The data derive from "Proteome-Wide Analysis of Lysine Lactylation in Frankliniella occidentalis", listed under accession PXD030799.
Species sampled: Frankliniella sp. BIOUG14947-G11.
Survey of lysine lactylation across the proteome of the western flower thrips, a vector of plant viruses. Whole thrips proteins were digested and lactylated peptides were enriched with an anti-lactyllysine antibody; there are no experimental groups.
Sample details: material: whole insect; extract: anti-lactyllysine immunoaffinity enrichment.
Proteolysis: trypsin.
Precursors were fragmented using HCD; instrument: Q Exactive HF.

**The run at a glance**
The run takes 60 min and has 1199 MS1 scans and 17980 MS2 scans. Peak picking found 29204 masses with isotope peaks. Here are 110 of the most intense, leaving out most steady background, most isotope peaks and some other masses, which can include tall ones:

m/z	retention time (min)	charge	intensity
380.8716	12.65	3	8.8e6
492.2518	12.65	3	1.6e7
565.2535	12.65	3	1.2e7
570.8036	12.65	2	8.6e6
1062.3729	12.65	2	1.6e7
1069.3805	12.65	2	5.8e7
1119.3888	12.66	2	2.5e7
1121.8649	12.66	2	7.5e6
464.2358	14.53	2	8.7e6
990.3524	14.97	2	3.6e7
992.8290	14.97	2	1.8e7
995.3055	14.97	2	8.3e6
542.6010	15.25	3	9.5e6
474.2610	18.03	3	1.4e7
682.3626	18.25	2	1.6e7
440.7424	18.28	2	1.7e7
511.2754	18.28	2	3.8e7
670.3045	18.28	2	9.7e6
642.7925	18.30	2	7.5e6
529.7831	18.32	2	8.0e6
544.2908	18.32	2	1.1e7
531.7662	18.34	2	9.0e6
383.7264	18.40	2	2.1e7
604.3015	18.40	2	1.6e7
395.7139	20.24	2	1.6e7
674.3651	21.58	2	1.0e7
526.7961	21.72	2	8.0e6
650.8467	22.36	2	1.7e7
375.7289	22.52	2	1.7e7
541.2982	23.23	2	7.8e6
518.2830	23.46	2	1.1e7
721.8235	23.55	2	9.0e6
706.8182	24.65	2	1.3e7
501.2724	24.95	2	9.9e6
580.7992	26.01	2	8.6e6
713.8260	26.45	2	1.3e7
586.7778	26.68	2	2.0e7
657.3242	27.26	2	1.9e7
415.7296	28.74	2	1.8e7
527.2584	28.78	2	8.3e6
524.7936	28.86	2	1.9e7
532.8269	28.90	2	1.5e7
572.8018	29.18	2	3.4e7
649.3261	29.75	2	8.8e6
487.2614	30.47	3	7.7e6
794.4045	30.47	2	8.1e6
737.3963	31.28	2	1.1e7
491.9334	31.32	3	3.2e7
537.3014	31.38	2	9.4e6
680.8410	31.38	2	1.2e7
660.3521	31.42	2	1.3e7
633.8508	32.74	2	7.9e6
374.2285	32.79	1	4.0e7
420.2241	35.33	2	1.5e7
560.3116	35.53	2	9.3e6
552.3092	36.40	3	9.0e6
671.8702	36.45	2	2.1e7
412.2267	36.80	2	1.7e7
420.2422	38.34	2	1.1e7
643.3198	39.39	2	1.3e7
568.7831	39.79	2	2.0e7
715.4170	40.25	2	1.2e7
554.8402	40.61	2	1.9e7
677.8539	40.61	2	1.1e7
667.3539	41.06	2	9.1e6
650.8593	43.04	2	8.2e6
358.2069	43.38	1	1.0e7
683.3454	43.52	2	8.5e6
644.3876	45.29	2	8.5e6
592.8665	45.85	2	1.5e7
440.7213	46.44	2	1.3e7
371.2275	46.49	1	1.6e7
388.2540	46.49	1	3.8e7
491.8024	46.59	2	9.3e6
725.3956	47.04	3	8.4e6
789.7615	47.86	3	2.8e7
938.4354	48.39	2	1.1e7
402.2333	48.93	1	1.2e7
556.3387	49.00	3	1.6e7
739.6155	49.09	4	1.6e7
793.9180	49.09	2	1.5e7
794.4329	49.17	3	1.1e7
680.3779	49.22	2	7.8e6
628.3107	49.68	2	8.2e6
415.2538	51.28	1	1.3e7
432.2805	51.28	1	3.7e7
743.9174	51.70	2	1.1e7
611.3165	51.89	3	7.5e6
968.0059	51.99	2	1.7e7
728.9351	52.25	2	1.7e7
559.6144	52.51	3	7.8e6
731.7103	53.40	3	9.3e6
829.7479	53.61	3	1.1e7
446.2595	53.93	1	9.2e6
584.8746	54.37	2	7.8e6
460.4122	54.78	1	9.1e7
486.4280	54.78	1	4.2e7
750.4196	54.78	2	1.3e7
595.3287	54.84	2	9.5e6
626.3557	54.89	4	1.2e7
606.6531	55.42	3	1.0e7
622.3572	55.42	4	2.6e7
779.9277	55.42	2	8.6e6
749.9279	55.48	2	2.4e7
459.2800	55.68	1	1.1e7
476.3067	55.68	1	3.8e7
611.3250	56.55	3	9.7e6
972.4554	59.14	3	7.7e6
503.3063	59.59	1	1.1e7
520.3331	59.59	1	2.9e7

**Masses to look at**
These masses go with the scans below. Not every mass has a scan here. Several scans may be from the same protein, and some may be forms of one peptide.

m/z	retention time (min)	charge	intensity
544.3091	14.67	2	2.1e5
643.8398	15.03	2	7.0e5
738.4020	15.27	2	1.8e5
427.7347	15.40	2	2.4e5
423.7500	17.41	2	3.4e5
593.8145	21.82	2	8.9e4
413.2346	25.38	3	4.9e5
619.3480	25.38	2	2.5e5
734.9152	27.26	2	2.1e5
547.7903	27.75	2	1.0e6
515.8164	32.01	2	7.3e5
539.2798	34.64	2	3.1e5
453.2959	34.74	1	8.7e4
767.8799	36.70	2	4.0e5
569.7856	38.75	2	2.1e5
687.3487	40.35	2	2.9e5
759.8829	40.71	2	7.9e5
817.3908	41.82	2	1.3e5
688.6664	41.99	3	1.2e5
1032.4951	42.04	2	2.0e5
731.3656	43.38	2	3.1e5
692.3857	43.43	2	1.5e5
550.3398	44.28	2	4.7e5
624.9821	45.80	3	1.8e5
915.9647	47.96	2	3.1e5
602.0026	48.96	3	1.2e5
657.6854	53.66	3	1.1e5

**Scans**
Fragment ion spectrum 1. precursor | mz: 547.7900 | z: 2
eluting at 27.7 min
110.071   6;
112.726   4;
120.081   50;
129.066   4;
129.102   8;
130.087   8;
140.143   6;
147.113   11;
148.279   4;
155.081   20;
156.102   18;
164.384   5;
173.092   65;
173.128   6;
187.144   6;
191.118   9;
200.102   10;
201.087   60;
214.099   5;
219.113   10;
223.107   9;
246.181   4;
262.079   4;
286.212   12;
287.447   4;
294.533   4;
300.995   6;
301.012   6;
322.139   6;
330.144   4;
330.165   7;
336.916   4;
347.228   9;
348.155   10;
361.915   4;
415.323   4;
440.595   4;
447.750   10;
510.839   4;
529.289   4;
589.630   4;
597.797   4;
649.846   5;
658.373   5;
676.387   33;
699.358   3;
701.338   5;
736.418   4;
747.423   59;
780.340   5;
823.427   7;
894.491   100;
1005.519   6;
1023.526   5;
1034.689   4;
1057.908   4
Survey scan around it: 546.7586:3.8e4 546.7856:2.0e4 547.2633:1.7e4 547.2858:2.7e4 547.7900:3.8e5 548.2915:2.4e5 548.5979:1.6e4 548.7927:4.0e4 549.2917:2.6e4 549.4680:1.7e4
Best hit: AEFAEK(lac)TVK
P(correct): 0.90
From: Tropomyosin-1 (LOC113209557, A0A6J1SWT5, Frankliniella occidentalis)
Identified fragments: 894.49 = y7, 173.09 = a2, 201.09 = b2, 747.42 = y6, 120.08 = imm(F), 676.39 = y5, 147.11 = y1, 348.16 = b3, 219.11 = internal FA, 447.75 = y7 2+, 347.23 = y3, 191.12 = internal FA-CO, 129.10 = y1-H2O, 130.09 = y1-NH3, 330.17 = internal EK(lac), 1005.52 = y8-H2O, 1023.53 = y8, 658.37 = y5-H2O, 246.18 = y2, 330.14 = b3-H2O

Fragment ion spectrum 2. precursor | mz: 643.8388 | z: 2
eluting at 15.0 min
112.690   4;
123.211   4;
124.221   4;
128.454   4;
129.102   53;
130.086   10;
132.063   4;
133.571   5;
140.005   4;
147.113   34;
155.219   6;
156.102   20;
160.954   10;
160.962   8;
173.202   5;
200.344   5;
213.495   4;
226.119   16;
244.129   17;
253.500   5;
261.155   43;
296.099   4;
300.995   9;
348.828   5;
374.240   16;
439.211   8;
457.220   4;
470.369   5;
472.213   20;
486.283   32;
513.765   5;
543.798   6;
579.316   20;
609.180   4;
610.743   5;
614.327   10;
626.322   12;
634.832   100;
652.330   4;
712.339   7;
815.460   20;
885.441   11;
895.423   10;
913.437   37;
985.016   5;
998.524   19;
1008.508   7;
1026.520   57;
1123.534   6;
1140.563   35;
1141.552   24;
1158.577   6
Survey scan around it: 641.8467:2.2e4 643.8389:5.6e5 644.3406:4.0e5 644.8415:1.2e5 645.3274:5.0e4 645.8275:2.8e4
Best hit: EADRPGSK(lac)LNK
P(correct): 0.90
From: 60S ribosomal protein L3 isoform X1 (LOC113206576, A0A6J1SBT4, Frankliniella occidentalis)
Identified fragments: 634.83 = prec-H2O 2+, 1026.52 = b9, 129.10 = y1-H2O, 261.16 = y2, 913.44 = b8, 1140.56 = b10, 147.11 = y1, 486.28 = y8 2+, 815.46 = y7, 472.21 = b4, 579.32 = y10 2+, 998.52 = a9, 244.13 = y2-NH3, 374.24 = y3, 885.44 = a8, 895.42 = b8-H2O, 130.09 = y1-NH3, 1008.51 = b9-H2O, 1123.53 = b10-NH3, 543.80 = y9 2+, 513.77 = b9 2+, 457.22 = b8 2+

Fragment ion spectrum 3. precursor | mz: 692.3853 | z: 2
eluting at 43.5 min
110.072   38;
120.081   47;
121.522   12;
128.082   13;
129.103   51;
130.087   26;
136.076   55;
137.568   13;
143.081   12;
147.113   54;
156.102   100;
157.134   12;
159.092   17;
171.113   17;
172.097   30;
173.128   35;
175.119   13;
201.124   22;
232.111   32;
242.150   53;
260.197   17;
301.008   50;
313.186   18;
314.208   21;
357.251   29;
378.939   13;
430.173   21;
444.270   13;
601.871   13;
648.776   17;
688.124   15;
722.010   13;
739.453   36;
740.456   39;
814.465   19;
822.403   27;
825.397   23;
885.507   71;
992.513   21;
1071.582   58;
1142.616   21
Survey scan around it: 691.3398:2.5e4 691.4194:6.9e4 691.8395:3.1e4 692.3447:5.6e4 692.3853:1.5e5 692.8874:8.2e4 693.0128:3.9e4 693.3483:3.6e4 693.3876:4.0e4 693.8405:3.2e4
Best hit: AAVAWAEK(lac)QPLK
P(correct): 0.90
From: S-(hydroxymethyl)glutathione dehydrogenase (LOC113203041, A0A6J1S288, Frankliniella occidentalis)
Identified fragments: 885.51 = y7, 1071.58 = y8, 147.11 = y1, 242.15 = b3, 129.10 = y1-H2O, 357.25 = y3, 130.09 = y1-NH3, 1142.62 = y9, 814.47 = y6, 313.19 = b4, 159.09 = imm(W), 260.20 = y2, 143.08 = b2

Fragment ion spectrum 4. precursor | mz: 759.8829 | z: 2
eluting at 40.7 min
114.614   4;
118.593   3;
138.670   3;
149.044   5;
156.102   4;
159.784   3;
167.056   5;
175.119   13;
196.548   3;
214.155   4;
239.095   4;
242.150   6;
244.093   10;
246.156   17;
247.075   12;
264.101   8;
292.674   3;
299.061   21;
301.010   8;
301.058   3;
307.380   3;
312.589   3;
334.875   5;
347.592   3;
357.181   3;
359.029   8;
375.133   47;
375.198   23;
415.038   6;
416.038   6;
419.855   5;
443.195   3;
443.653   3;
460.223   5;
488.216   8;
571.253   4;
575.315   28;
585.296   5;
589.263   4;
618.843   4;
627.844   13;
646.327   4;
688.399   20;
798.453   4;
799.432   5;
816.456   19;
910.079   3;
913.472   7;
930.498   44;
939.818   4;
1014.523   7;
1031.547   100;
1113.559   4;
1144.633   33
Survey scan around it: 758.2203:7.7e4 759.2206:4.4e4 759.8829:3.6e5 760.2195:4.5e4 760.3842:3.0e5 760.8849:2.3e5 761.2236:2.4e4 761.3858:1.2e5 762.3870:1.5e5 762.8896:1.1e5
Best hit: MDQLTNQLK(lac)EAR
P(correct): 0.90
From: Tropomyosin-1 (LOC113209557, A0A6J1SWT5, Frankliniella occidentalis)
Identified fragments: 1031.55 = y8, 375.13 = b3, 930.50 = y7, 1144.63 = y9, 575.32 = y4, 375.20 = y3, 688.40 = y5, 816.46 = y6, 246.16 = y2, 627.84 = y10-H2O 2+, 175.12 = y1, 247.08 = b2, 244.09 = internal DQ, 488.22 = b4, 1014.52 = y8-NH3, 913.47 = y7-NH3, 242.15 = internal QL, 799.43 = y6-NH3, 460.22 = a4, 589.26 = b5, 214.16 = internal QL-CO, 571.25 = b5-H2O, 798.45 = y6-H2O

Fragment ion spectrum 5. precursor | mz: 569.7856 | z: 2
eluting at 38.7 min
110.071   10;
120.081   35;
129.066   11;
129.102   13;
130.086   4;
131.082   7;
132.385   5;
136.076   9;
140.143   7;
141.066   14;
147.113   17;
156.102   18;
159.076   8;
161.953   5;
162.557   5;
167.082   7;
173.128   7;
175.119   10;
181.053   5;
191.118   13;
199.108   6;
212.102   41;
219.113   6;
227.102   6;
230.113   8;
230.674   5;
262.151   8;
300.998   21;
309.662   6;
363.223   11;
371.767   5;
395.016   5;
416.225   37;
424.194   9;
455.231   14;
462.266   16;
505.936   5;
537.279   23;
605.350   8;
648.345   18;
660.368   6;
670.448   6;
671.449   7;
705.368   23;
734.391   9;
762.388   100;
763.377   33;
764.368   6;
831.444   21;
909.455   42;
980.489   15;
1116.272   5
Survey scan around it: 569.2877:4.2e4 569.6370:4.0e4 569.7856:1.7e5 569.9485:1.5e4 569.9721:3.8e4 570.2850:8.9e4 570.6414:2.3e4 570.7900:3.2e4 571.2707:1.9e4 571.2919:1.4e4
Best hit: GTAFGGWK(lac)SR
P(correct): 0.90
From: S-(hydroxymethyl)glutathione dehydrogenase (LOC113203041, A0A6J1S288, Frankliniella occidentalis)
Identified fragments: 762.39 = y6, 909.46 = y7, 212.10 = b3-H2O, 120.08 = imm(F), 705.37 = y5, 648.35 = y4, 462.27 = y3, 980.49 = y8, 455.23 = y7 2+, 141.07 = b2-H2O, 191.12 = internal AF-CO, 175.12 = y1, 262.15 = y2, 159.08 = b2, 230.11 = b3, 131.08 = a2, 219.11 = internal AF

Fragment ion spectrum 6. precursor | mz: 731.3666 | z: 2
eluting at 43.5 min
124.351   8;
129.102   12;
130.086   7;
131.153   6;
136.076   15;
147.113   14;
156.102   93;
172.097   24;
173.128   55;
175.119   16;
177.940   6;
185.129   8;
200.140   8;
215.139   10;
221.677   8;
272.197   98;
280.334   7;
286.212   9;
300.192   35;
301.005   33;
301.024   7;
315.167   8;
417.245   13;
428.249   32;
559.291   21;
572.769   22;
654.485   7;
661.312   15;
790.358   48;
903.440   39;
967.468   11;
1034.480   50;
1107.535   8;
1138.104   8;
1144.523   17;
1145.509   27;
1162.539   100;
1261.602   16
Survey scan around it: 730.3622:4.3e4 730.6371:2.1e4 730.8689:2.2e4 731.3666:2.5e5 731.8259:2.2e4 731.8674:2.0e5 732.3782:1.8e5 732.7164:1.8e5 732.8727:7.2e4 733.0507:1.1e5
Best hit: K(lac)VQMIEEDLER
P(correct): 0.90
From: Tropomyosin-1 (LOC113209557, A0A6J1SWT5, Frankliniella occidentalis)
Identified fragments: 1162.54 = y9, 272.20 = a2, 173.13 = a1, 1034.48 = y8, 790.36 = y6, 903.44 = y7, 300.19 = b2, 428.25 = b3, 1145.51 = y9-NH3, 572.77 = y9-H2O 2+, 559.29 = b4, 1144.52 = y9-H2O, 175.12 = y1, 1261.60 = y10, 661.31 = y5, 417.25 = y3

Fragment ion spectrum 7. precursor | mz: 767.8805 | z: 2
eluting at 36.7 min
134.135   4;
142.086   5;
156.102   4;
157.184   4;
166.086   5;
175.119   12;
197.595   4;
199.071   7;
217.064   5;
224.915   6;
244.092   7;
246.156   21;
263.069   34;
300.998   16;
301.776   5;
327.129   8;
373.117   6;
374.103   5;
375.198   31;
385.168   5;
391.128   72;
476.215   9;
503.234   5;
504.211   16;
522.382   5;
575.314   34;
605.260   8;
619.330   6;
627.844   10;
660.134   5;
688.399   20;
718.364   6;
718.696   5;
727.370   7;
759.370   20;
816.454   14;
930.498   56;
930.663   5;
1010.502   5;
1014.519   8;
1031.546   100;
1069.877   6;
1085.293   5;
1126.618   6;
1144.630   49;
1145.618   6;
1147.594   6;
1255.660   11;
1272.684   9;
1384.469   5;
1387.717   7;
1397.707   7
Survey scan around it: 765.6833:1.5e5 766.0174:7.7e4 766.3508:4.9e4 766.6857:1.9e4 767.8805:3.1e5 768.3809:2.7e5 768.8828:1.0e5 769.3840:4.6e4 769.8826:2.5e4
Against scan 4, this peptide measures about 16.00 Da heavier. Shared peaks include scan 4's y2, y3, y4, y5, y6, y7, y8 and y9. Moved by the same mass: scan 4's b2 to 263.07, b3 to 391.13, b4 to 504.21, b5 to 605.26.
Best hit: M(ox)DQLTNQLK(lac)EAR
P(correct): 0.90
From: Tropomyosin-1 (LOC113209557, A0A6J1SWT5, Frankliniella occidentalis)
Identified fragments: 1031.55 = y8, 391.13 = b3, 930.50 = y7, 1144.63 = y9, 575.31 = y4, 263.07 = b2, 375.20 = y3, 246.16 = y2, 688.40 = y5, 759.37 = prec-NH3 2+, 504.21 = b4, 816.45 = y6, 175.12 = y1, 1255.66 = y10-NH3, 627.84 = y10-H2O 2+, 1272.68 = y10, 476.22 = a4, 1014.52 = y8-NH3, 605.26 = b5, 327.13 = b3-CH4SO, 1387.72 = y11, 244.09 = internal DQ, 199.07 = b2-CH4SO, 373.12 = b3-H2O, 1126.62 = y9-H2O, 374.10 = b3-NH3

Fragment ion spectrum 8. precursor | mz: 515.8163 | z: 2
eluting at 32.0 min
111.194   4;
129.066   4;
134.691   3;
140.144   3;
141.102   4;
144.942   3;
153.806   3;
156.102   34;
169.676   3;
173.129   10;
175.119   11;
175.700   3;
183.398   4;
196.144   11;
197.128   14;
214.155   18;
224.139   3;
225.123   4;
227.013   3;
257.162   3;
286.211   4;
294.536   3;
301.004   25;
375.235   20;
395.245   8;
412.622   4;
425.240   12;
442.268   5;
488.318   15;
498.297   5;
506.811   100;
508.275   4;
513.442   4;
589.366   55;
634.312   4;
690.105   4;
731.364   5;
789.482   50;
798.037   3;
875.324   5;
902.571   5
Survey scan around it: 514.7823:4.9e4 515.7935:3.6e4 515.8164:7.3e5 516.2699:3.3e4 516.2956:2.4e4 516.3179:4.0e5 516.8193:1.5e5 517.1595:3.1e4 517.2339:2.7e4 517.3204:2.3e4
Best hit: QIK(lac)TLTVR
P(correct): 0.90
From: Tropomyosin-1 (LOC113209557, A0A6J1SWT5, Frankliniella occidentalis)
Identified fragments: 506.81 = prec-H2O 2+, 589.37 = y5, 789.48 = y6, 375.24 = y3, 214.16 = a2, 488.32 = y4, 425.24 = b3-NH3, 175.12 = y1, 395.25 = y6 2+, 442.27 = b3, 902.57 = y7, 225.12 = b2-NH3, 257.16 = y2-NH3, 224.14 = b2-H2O

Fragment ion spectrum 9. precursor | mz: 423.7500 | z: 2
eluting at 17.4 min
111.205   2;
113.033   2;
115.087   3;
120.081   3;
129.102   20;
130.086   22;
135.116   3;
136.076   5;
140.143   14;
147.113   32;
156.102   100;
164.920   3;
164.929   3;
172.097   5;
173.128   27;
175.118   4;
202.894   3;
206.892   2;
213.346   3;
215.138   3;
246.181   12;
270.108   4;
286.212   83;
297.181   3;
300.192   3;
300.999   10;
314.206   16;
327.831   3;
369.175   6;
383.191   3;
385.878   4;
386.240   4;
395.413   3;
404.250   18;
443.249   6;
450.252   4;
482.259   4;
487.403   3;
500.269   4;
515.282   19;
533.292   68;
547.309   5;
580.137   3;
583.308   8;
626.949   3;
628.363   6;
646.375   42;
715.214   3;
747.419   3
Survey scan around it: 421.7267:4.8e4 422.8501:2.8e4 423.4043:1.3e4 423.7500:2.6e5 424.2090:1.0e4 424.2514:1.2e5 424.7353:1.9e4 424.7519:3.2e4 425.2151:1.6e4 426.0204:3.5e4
Best hit: K(lac)LEGTVK
P(correct): 0.90
From: Large ribosomal subunit protein uL11 (LOC113202057, A0A6J1RY88, Frankliniella occidentalis)
Identified fragments: 286.21 = a2, 533.29 = y5, 646.38 = y6, 147.11 = y1, 173.13 = a1, 130.09 = y1-NH3, 129.10 = y1-H2O, 515.28 = y5-H2O, 404.25 = y4, 314.21 = b2, 246.18 = y2, 583.31 = b5-H2O, 443.25 = b3, 628.36 = y6-H2O, 482.26 = b4-H2O, 386.24 = y4-H2O, 500.27 = b4, 297.18 = b2-NH3

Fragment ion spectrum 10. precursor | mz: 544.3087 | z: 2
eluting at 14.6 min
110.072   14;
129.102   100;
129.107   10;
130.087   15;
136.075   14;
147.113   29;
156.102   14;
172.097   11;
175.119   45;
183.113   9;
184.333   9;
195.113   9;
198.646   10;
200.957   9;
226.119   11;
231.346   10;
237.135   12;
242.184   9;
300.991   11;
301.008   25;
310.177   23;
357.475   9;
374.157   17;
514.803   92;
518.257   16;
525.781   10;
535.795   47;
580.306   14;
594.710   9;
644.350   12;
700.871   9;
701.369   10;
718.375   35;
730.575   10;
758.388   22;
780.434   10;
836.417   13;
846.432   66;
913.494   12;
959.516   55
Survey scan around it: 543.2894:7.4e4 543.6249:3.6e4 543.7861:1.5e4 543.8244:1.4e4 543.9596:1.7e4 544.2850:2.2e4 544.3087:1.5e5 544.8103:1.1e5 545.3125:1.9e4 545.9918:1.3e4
Best hit: KLQK(lac)EVDR
P(correct): 0.90
From: Tropomyosin-1 (LOC113209557, A0A6J1SWT5, Frankliniella occidentalis)
Identified fragments: 846.43 = y6, 959.52 = y7, 535.80 = prec-NH3 2+, 175.12 = y1, 718.38 = y5, 518.26 = y4, 913.49 = b7, 242.18 = b2

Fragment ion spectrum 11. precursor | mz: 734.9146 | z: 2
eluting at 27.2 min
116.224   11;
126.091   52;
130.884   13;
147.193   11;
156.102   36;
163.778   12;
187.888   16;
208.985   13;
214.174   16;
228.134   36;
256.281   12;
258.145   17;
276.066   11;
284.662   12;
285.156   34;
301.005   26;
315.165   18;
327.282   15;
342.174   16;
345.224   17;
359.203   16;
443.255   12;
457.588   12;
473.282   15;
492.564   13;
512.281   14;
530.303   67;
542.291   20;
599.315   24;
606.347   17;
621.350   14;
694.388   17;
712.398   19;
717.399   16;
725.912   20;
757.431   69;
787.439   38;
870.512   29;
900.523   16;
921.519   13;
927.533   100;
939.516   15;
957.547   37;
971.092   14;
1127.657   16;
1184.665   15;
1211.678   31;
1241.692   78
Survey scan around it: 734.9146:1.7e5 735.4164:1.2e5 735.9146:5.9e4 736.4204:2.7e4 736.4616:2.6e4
Best hit: unassigned

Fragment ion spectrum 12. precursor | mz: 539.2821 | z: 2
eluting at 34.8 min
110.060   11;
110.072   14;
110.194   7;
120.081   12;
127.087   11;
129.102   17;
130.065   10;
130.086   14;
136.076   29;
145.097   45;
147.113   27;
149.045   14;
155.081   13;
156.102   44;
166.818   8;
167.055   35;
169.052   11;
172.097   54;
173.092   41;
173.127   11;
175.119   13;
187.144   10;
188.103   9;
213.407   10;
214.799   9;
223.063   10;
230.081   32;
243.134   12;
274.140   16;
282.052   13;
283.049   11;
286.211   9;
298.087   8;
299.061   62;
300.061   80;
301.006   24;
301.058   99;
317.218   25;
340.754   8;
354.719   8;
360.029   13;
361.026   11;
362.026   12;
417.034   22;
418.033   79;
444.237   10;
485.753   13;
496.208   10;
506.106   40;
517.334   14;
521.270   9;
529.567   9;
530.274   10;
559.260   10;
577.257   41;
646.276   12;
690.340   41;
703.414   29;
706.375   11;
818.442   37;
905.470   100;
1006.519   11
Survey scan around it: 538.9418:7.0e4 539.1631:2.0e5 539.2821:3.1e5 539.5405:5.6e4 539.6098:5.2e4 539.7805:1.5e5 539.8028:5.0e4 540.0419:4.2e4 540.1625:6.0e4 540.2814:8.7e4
Best hit: ATSDWK(lac)GLK
P(correct): 0.90
From: Large ribosomal subunit protein uL11 (LOC113202057, A0A6J1RY88, Frankliniella occidentalis)
Identified fragments: 905.47 = y7, 145.10 = a2, 173.09 = b2, 818.44 = y6, 703.41 = y5, 147.11 = y1, 317.22 = y3, 129.10 = y1-H2O, 517.33 = y4, 130.09 = y1-NH3, 155.08 = b2-H2O, 1006.52 = y8, 444.24 = y7-H2O 2+, 530.27 = prec-H2O 2+

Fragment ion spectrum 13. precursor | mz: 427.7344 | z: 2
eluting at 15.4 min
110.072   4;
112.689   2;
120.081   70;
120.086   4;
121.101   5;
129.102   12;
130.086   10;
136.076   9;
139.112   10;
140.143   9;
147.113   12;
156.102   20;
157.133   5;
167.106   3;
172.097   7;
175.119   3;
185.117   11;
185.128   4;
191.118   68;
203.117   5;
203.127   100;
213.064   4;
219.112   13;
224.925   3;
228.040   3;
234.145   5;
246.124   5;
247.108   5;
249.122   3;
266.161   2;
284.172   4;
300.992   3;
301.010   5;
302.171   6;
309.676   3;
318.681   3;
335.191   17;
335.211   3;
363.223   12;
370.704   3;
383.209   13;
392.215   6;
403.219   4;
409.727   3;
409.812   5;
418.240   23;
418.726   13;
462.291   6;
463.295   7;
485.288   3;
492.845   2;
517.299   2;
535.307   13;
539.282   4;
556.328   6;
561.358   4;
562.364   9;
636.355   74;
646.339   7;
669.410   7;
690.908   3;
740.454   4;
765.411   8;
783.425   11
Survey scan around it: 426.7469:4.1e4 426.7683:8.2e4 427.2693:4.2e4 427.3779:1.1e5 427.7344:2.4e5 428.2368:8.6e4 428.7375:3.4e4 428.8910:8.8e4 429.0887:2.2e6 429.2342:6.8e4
Best hit: AFTK(lac)TSK
P(correct): 0.90
From: 60S ribosomal protein L3 isoform X1 (LOC113206576, A0A6J1SBT4, Frankliniella occidentalis)
Identified fragments: 636.36 = y5, 120.08 = imm(F), 191.12 = a2, 335.19 = y3, 383.21 = y6-H2O 2+, 535.31 = y4, 219.11 = b2, 418.73 = prec-H2O 2+, 129.10 = y1-H2O, 147.11 = y1, 783.43 = y6, 130.09 = y1-NH3, 765.41 = y6-H2O, 392.22 = y6 2+, 302.17 = internal TK(lac), 234.15 = y2, 403.22 = internal TK(lac)T, 318.68 = y5 2+, 309.68 = y5-H2O 2+, 249.12 = internal FT, 517.30 = y4-H2O

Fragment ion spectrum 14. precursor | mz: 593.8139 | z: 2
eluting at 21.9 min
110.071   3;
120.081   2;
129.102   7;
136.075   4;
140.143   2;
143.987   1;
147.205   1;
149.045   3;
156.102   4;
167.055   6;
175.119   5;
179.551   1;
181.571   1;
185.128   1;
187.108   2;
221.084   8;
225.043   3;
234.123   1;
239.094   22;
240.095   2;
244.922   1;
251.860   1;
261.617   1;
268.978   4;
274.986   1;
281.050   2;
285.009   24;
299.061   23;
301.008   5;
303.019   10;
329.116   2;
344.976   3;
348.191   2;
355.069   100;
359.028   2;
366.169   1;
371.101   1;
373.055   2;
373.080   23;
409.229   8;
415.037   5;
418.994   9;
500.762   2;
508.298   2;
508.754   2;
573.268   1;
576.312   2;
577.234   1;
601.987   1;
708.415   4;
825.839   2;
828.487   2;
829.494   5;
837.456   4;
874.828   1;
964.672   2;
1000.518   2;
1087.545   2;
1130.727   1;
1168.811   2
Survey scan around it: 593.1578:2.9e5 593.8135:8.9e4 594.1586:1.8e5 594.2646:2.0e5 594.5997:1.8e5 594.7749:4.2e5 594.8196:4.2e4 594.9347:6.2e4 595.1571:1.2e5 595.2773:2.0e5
Best hit: VSYEK(lac)VPHR
P(correct): 0.40
Close rivals: another sequence or form, probability 0.60
From: NADH dehydrogenase [ubiquinone] 1 alpha subcomplex subunit 13 (LOC113218417, A0A6J1TVB8, Frankliniella occidentalis), if the peptide is right
Identified fragments: 409.23 = y3, 175.12 = y1, 708.42 = y5, 136.08 = imm(Y), 837.46 = y6, 110.07 = imm(H), 508.30 = y4, 1000.52 = y7, 500.76 = y7 2+, 1087.55 = y8, 187.11 = b2

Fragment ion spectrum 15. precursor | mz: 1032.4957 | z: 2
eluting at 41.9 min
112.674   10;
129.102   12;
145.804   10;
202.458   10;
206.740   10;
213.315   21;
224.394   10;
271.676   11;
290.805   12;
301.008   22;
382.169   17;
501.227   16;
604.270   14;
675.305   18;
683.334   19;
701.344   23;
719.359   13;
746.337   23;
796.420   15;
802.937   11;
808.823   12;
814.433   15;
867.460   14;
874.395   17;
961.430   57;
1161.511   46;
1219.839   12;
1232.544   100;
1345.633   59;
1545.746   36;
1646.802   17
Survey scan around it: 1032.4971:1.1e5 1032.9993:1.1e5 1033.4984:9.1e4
Best hit: SGTATTK(lac)LAEASQAADEANR
P(correct): 0.90
From: Tropomyosin-1 (LOC113209557, A0A6J1SWT5, Frankliniella occidentalis)
Identified fragments: 1232.54 = y12, 1345.63 = y13, 961.43 = y9, 1161.51 = y11, 1545.75 = y14, 701.34 = b7-H2O, 746.34 = y7, 675.31 = y6, 1646.80 = y15, 874.40 = y8, 501.23 = b6-H2O, 814.43 = b8-H2O, 604.27 = y5, 719.36 = b7

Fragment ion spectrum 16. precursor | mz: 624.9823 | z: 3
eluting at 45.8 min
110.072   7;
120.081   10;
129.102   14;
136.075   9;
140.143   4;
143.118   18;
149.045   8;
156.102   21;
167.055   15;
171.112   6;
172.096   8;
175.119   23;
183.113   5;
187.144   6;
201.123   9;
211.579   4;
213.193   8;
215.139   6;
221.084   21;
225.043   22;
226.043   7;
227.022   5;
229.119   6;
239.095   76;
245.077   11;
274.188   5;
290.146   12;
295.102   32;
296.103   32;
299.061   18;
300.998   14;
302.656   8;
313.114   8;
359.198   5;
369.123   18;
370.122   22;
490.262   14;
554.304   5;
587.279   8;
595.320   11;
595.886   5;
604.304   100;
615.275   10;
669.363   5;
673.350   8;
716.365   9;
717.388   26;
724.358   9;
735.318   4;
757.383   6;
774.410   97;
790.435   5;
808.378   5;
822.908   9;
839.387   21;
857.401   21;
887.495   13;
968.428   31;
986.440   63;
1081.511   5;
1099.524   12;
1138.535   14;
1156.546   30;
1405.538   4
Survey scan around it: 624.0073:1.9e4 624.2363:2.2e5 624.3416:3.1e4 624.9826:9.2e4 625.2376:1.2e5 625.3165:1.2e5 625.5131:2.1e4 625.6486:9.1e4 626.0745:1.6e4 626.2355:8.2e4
Best hit: EVDRLEDELGINK(lac)DR
P(correct): 0.90
From: Tropomyosin-1 (LOC113209557, A0A6J1SWT5, Frankliniella occidentalis)
Identified fragments: 604.30 = y4, 774.41 = y6, 986.44 = b8, 968.43 = b8-H2O, 1156.55 = b10, 717.39 = y5, 175.12 = y1, 839.39 = b7-H2O, 857.40 = b7, 143.12 = internal LG-CO, 1138.54 = b10-H2O, 490.26 = y3, 887.50 = y7, 1099.52 = b9, 290.15 = y2, 595.32 = b5-H2O, 245.08 = internal ED, 822.91 = y13 2+, 201.12 = a2, 724.36 = b6-H2O, 587.28 = y4-NH3, 302.66 = y4 2+, 757.38 = y6-NH3, 171.11 = internal LG, 229.12 = b2, 359.20 = y5 2+, 1081.51 = b9-H2O

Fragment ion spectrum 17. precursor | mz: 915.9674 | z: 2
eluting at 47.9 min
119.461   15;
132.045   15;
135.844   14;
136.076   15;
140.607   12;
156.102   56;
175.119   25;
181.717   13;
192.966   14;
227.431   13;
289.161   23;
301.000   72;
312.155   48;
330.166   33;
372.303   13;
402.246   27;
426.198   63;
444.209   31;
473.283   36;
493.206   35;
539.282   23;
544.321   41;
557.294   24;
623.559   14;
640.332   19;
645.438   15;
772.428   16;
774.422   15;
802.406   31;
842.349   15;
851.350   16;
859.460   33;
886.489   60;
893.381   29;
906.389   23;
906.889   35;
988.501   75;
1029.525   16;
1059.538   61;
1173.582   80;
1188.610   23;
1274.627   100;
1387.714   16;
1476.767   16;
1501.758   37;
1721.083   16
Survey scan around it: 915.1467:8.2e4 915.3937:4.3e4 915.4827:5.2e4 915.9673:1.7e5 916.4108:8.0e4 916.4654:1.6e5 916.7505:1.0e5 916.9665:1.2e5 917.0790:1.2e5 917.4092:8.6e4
Best hit: EK(lac)NLTNAESEVAALNR
P(correct): 0.90
From: Tropomyosin-1 (LOC113209557, A0A6J1SWT5, Frankliniella occidentalis)
Identified fragments: 1274.63 = y12, 1173.58 = y11, 988.50 = y9, 426.20 = b3-H2O, 1059.54 = y10, 312.16 = b2-H2O, 544.32 = y5, 1501.76 = y14, 473.28 = y4, 330.17 = b2, 859.46 = y8, 444.21 = b3, 402.25 = y3, 175.12 = y1, 557.29 = b4, 289.16 = y2, 539.28 = b4-H2O, 640.33 = b5-H2O, 772.43 = y7, 1387.71 = y13

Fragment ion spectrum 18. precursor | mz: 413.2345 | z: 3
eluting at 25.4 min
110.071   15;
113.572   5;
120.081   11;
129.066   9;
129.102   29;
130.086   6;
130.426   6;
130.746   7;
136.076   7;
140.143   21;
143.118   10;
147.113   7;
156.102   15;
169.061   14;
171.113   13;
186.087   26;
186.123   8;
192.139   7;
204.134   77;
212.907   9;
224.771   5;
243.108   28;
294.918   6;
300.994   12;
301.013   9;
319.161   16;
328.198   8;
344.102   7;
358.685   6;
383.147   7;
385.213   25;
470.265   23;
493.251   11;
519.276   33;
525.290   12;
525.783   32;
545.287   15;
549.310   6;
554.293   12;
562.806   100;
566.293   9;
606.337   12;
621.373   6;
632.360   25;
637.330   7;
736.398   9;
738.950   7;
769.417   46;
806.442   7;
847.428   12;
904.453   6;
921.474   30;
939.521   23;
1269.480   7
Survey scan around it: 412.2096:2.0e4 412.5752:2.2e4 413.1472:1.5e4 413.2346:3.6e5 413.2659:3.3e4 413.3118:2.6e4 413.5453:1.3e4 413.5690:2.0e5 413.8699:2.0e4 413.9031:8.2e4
Best hit: IGQGIHIK(lac)DGK
P(correct): 0.90
From: 60S ribosomal protein L3 isoform X1 (LOC113206576, A0A6J1SBT4, Frankliniella occidentalis)
Identified fragments: 562.81 = y10 2+, 204.13 = y2, 769.42 = y6, 519.28 = y4, 525.78 = y9-NH3 2+, 129.10 = y1-H2O, 243.11 = internal GQG, 186.09 = internal GQ, 632.36 = y5, 385.21 = y6 2+, 939.52 = y8, 470.27 = y8 2+, 319.16 = y3, 110.07 = imm(H), 171.11 = b2, 606.34 = b6, 554.29 = y10-NH3 2+, 525.29 = y9-H2O 2+, 143.12 = a2, 566.29 = internal HIK(lac)D, 186.12 = y2-H2O, 147.11 = y1, 130.09 = y1-NH3

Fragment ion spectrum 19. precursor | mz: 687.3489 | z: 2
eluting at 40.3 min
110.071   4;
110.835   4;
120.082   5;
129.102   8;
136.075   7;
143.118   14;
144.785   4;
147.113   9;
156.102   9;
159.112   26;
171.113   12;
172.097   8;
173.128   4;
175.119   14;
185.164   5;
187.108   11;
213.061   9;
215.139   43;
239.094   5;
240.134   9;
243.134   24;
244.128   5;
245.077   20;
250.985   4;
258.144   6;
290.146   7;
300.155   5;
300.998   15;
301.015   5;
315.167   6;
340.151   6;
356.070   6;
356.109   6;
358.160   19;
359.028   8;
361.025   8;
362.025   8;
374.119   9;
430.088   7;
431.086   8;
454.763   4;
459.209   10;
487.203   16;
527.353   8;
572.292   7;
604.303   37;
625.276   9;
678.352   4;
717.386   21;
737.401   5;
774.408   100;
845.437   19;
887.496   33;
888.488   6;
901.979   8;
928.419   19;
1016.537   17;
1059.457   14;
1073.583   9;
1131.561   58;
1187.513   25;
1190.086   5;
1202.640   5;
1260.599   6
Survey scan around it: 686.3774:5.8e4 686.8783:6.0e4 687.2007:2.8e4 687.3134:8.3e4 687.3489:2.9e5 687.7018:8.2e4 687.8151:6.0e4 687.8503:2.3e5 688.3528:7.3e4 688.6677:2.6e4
Relative to scan 16, this peptide measures about 499.24 Da lighter. Recurring here: scan 16's y1, y2, y4, y5, y6 and y7. Shifted by that mass: that scan's b7 to 358.16 (b3 here), b8 to 487.20 (b4 here).
Best hit: LEDELGINK(lac)DR
P(correct): 0.90
From: Tropomyosin-1 (LOC113209557, A0A6J1SWT5, Frankliniella occidentalis)
Identified fragments: 774.41 = y6, 1131.56 = y9, 215.14 = a2, 604.30 = y4, 887.50 = y7, 243.13 = b2, 717.39 = y5, 245.08 = internal ED, 358.16 = b3, 1016.54 = y8, 487.20 = b4, 175.12 = y1, 143.12 = internal LG-CO, 171.11 = internal LG, 459.21 = a4, 374.12 = internal EDE, 290.15 = y2, 1260.60 = y10, 356.11 = internal EDE-H2O, 340.15 = b3-H2O, 315.17 = internal NK(lac), 300.16 = internal ELG

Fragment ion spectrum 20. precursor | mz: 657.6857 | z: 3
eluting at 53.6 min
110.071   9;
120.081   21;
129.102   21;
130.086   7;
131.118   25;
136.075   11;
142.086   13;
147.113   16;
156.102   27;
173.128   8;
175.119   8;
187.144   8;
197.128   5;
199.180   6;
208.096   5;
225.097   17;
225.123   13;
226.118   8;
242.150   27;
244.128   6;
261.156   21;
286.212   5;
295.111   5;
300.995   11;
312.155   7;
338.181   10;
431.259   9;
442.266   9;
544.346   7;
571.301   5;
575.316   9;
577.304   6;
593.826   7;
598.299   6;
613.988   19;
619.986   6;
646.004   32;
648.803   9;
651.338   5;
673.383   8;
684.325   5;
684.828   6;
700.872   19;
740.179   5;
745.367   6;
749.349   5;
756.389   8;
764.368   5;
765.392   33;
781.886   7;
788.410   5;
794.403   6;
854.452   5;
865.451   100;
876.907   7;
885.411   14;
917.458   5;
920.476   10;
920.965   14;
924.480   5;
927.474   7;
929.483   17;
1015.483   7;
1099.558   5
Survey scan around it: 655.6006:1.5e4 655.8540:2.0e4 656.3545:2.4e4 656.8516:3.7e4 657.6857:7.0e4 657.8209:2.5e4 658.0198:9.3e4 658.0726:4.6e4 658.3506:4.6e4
Best hit: LQK(lac)EVDRLEDELGINK
P(correct): 0.90
From: Tropomyosin-1 (LOC113209557, A0A6J1SWT5, Frankliniella occidentalis)
Identified fragments: 865.45 = y14 2+, 765.39 = y13 2+, 242.15 = b2, 129.10 = y1-H2O, 261.16 = y2, 700.87 = y12 2+, 929.48 = y15 2+, 147.11 = y1, 920.97 = y15-NH3 2+, 225.12 = b2-NH3, 920.48 = y15-H2O 2+, 431.26 = y4, 442.27 = b3, 673.38 = y6, 756.39 = y13-H2O 2+, 544.35 = y5, 593.83 = y10 2+, 130.09 = y1-NH3, 244.13 = y2-NH3, 619.99 = y15 3+, 577.30 = y14 3+, 651.34 = y11 2+, 917.46 = y8, 924.48 = b7-NH3, 788.41 = y7

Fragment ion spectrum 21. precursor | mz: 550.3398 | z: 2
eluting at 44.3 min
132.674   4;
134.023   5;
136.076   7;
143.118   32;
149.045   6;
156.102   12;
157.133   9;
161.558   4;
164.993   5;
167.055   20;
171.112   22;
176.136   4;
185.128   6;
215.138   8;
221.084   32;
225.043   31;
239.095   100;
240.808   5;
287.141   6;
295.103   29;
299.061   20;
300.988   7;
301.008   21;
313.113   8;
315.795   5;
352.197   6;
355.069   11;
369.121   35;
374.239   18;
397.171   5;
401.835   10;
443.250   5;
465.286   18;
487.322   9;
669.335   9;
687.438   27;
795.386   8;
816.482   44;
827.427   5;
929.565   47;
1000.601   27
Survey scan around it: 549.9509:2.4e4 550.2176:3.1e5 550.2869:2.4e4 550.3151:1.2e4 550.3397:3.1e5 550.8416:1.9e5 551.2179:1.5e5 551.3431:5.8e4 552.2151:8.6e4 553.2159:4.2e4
Best hit: VALEK(lac)INLK
P(correct): 0.90
From: 60S ribosomal protein L3 isoform X1 (LOC113206576, A0A6J1SBT4, Frankliniella occidentalis)
Identified fragments: 929.57 = y7, 816.48 = y6, 143.12 = a2, 1000.60 = y8, 687.44 = y5, 171.11 = b2, 465.29 = y7 2+, 374.24 = y3, 487.32 = y4, 443.25 = internal LEK(lac)

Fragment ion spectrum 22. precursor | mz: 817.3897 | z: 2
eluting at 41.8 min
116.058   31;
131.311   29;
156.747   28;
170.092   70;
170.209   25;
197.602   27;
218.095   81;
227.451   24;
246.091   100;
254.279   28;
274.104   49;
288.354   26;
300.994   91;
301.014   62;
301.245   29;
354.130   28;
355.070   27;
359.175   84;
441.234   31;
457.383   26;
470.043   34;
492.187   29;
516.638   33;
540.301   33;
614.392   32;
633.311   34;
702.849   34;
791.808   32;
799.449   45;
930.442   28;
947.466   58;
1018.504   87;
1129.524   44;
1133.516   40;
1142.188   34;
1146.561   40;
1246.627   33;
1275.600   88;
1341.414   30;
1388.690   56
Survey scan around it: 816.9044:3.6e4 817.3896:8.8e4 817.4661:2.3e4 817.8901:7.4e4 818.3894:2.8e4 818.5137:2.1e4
Best hit: NMLEQANK(lac)DLEEK
P(correct): 0.90
From: Tropomyosin-1 (LOC113209557, A0A6J1SWT5, Frankliniella occidentalis)
Identified fragments: 246.09 = b2, 1275.60 = y10, 1018.50 = y8, 359.18 = b3, 218.10 = a2, 947.47 = y7, 1388.69 = y11, 1146.56 = y9, 633.31 = y5, 930.44 = y7-NH3

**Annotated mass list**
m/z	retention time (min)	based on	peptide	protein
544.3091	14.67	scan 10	KLQK(lac)EVDR	Tropomyosin-1 (A0A6J1SWT5)
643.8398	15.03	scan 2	EADRPGSK(lac)LNK	60S ribosomal protein L3 isoform X1 (A0A6J1SBT4)
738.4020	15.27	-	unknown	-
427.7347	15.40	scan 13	AFTK(lac)TSK	60S ribosomal protein L3 isoform X1 (A0A6J1SBT4)
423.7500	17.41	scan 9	K(lac)LEGTVK	Large ribosomal subunit protein uL11 (A0A6J1RY88)
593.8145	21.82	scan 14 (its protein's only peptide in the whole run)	VSYEK(lac)VPHR (only a guess)	NADH dehydrogenase [ubiquinone] 1 alpha subcomplex subunit 13 (A0A6J1TVB8), if the peptide is right (rests on one peptide)
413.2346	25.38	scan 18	IGQGIHIK(lac)DGK	60S ribosomal protein L3 isoform X1 (A0A6J1SBT4)
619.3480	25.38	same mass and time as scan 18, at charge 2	IGQGIHIK(lac)DGK	60S ribosomal protein L3 isoform X1 (A0A6J1SBT4)
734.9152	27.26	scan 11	unknown	-
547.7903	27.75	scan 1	AEFAEK(lac)TVK	Tropomyosin-1 (A0A6J1SWT5)
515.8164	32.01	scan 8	QIK(lac)TLTVR	Tropomyosin-1 (A0A6J1SWT5)
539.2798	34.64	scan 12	ATSDWK(lac)GLK	Large ribosomal subunit protein uL11 (A0A6J1RY88)
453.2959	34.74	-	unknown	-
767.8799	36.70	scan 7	M(ox)DQLTNQLK(lac)EAR	Tropomyosin-1 (A0A6J1SWT5)
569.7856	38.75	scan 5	GTAFGGWK(lac)SR	S-(hydroxymethyl)glutathione dehydrogenase (A0A6J1S288)
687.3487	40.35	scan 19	LEDELGINK(lac)DR	Tropomyosin-1 (A0A6J1SWT5)
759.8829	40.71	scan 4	MDQLTNQLK(lac)EAR	Tropomyosin-1 (A0A6J1SWT5)
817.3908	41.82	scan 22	NMLEQANK(lac)DLEEK	Tropomyosin-1 (A0A6J1SWT5)
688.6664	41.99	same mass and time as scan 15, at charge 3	SGTATTK(lac)LAEASQAADEANR	Tropomyosin-1 (A0A6J1SWT5)
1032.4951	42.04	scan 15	SGTATTK(lac)LAEASQAADEANR	Tropomyosin-1 (A0A6J1SWT5)
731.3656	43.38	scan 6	K(lac)VQMIEEDLER	Tropomyosin-1 (A0A6J1SWT5)
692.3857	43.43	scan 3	AAVAWAEK(lac)QPLK	S-(hydroxymethyl)glutathione dehydrogenase (A0A6J1S288)
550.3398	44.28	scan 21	VALEK(lac)INLK	60S ribosomal protein L3 isoform X1 (A0A6J1SBT4)
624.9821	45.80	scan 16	EVDRLEDELGINK(lac)DR	Tropomyosin-1 (A0A6J1SWT5)
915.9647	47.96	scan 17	EK(lac)NLTNAESEVAALNR	Tropomyosin-1 (A0A6J1SWT5)
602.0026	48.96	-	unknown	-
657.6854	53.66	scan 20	LQK(lac)EVDRLEDELGINK	Tropomyosin-1 (A0A6J1SWT5)

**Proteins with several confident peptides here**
- Scans 1, 4, 6, 7, 8, 10, 15, 16, 17, 19, 20 and 22: 11 peptides of Tropomyosin-1 (LOC113209557, A0A6J1SWT5, Frankliniella occidentalis). These scans cover residues 62-101, 106-125, 141-152, 224-231 and 239-266 of its 284 residues.
- Scans 2, 13, 18 and 21: 4 peptides of 60S ribosomal protein L3 isoform X1 (LOC113206576, A0A6J1SBT4, Frankliniella occidentalis). These scans cover residues 109-119, 179-185, 337-347 and 408-416 of its 462 residues.
- Scans 3 and 5: 2 peptides of S-(hydroxymethyl)glutathione dehydrogenase (LOC113203041, A0A6J1S288, Frankliniella occidentalis). These scans cover residues 13-24 and 319-328 of its 377 residues.
- Scans 9 and 12: 2 peptides of Large ribosomal subunit protein uL11 (LOC113202057, A0A6J1RY88, Frankliniella occidentalis). These scans cover residues 49-57 and 124-130 of its 165 residues.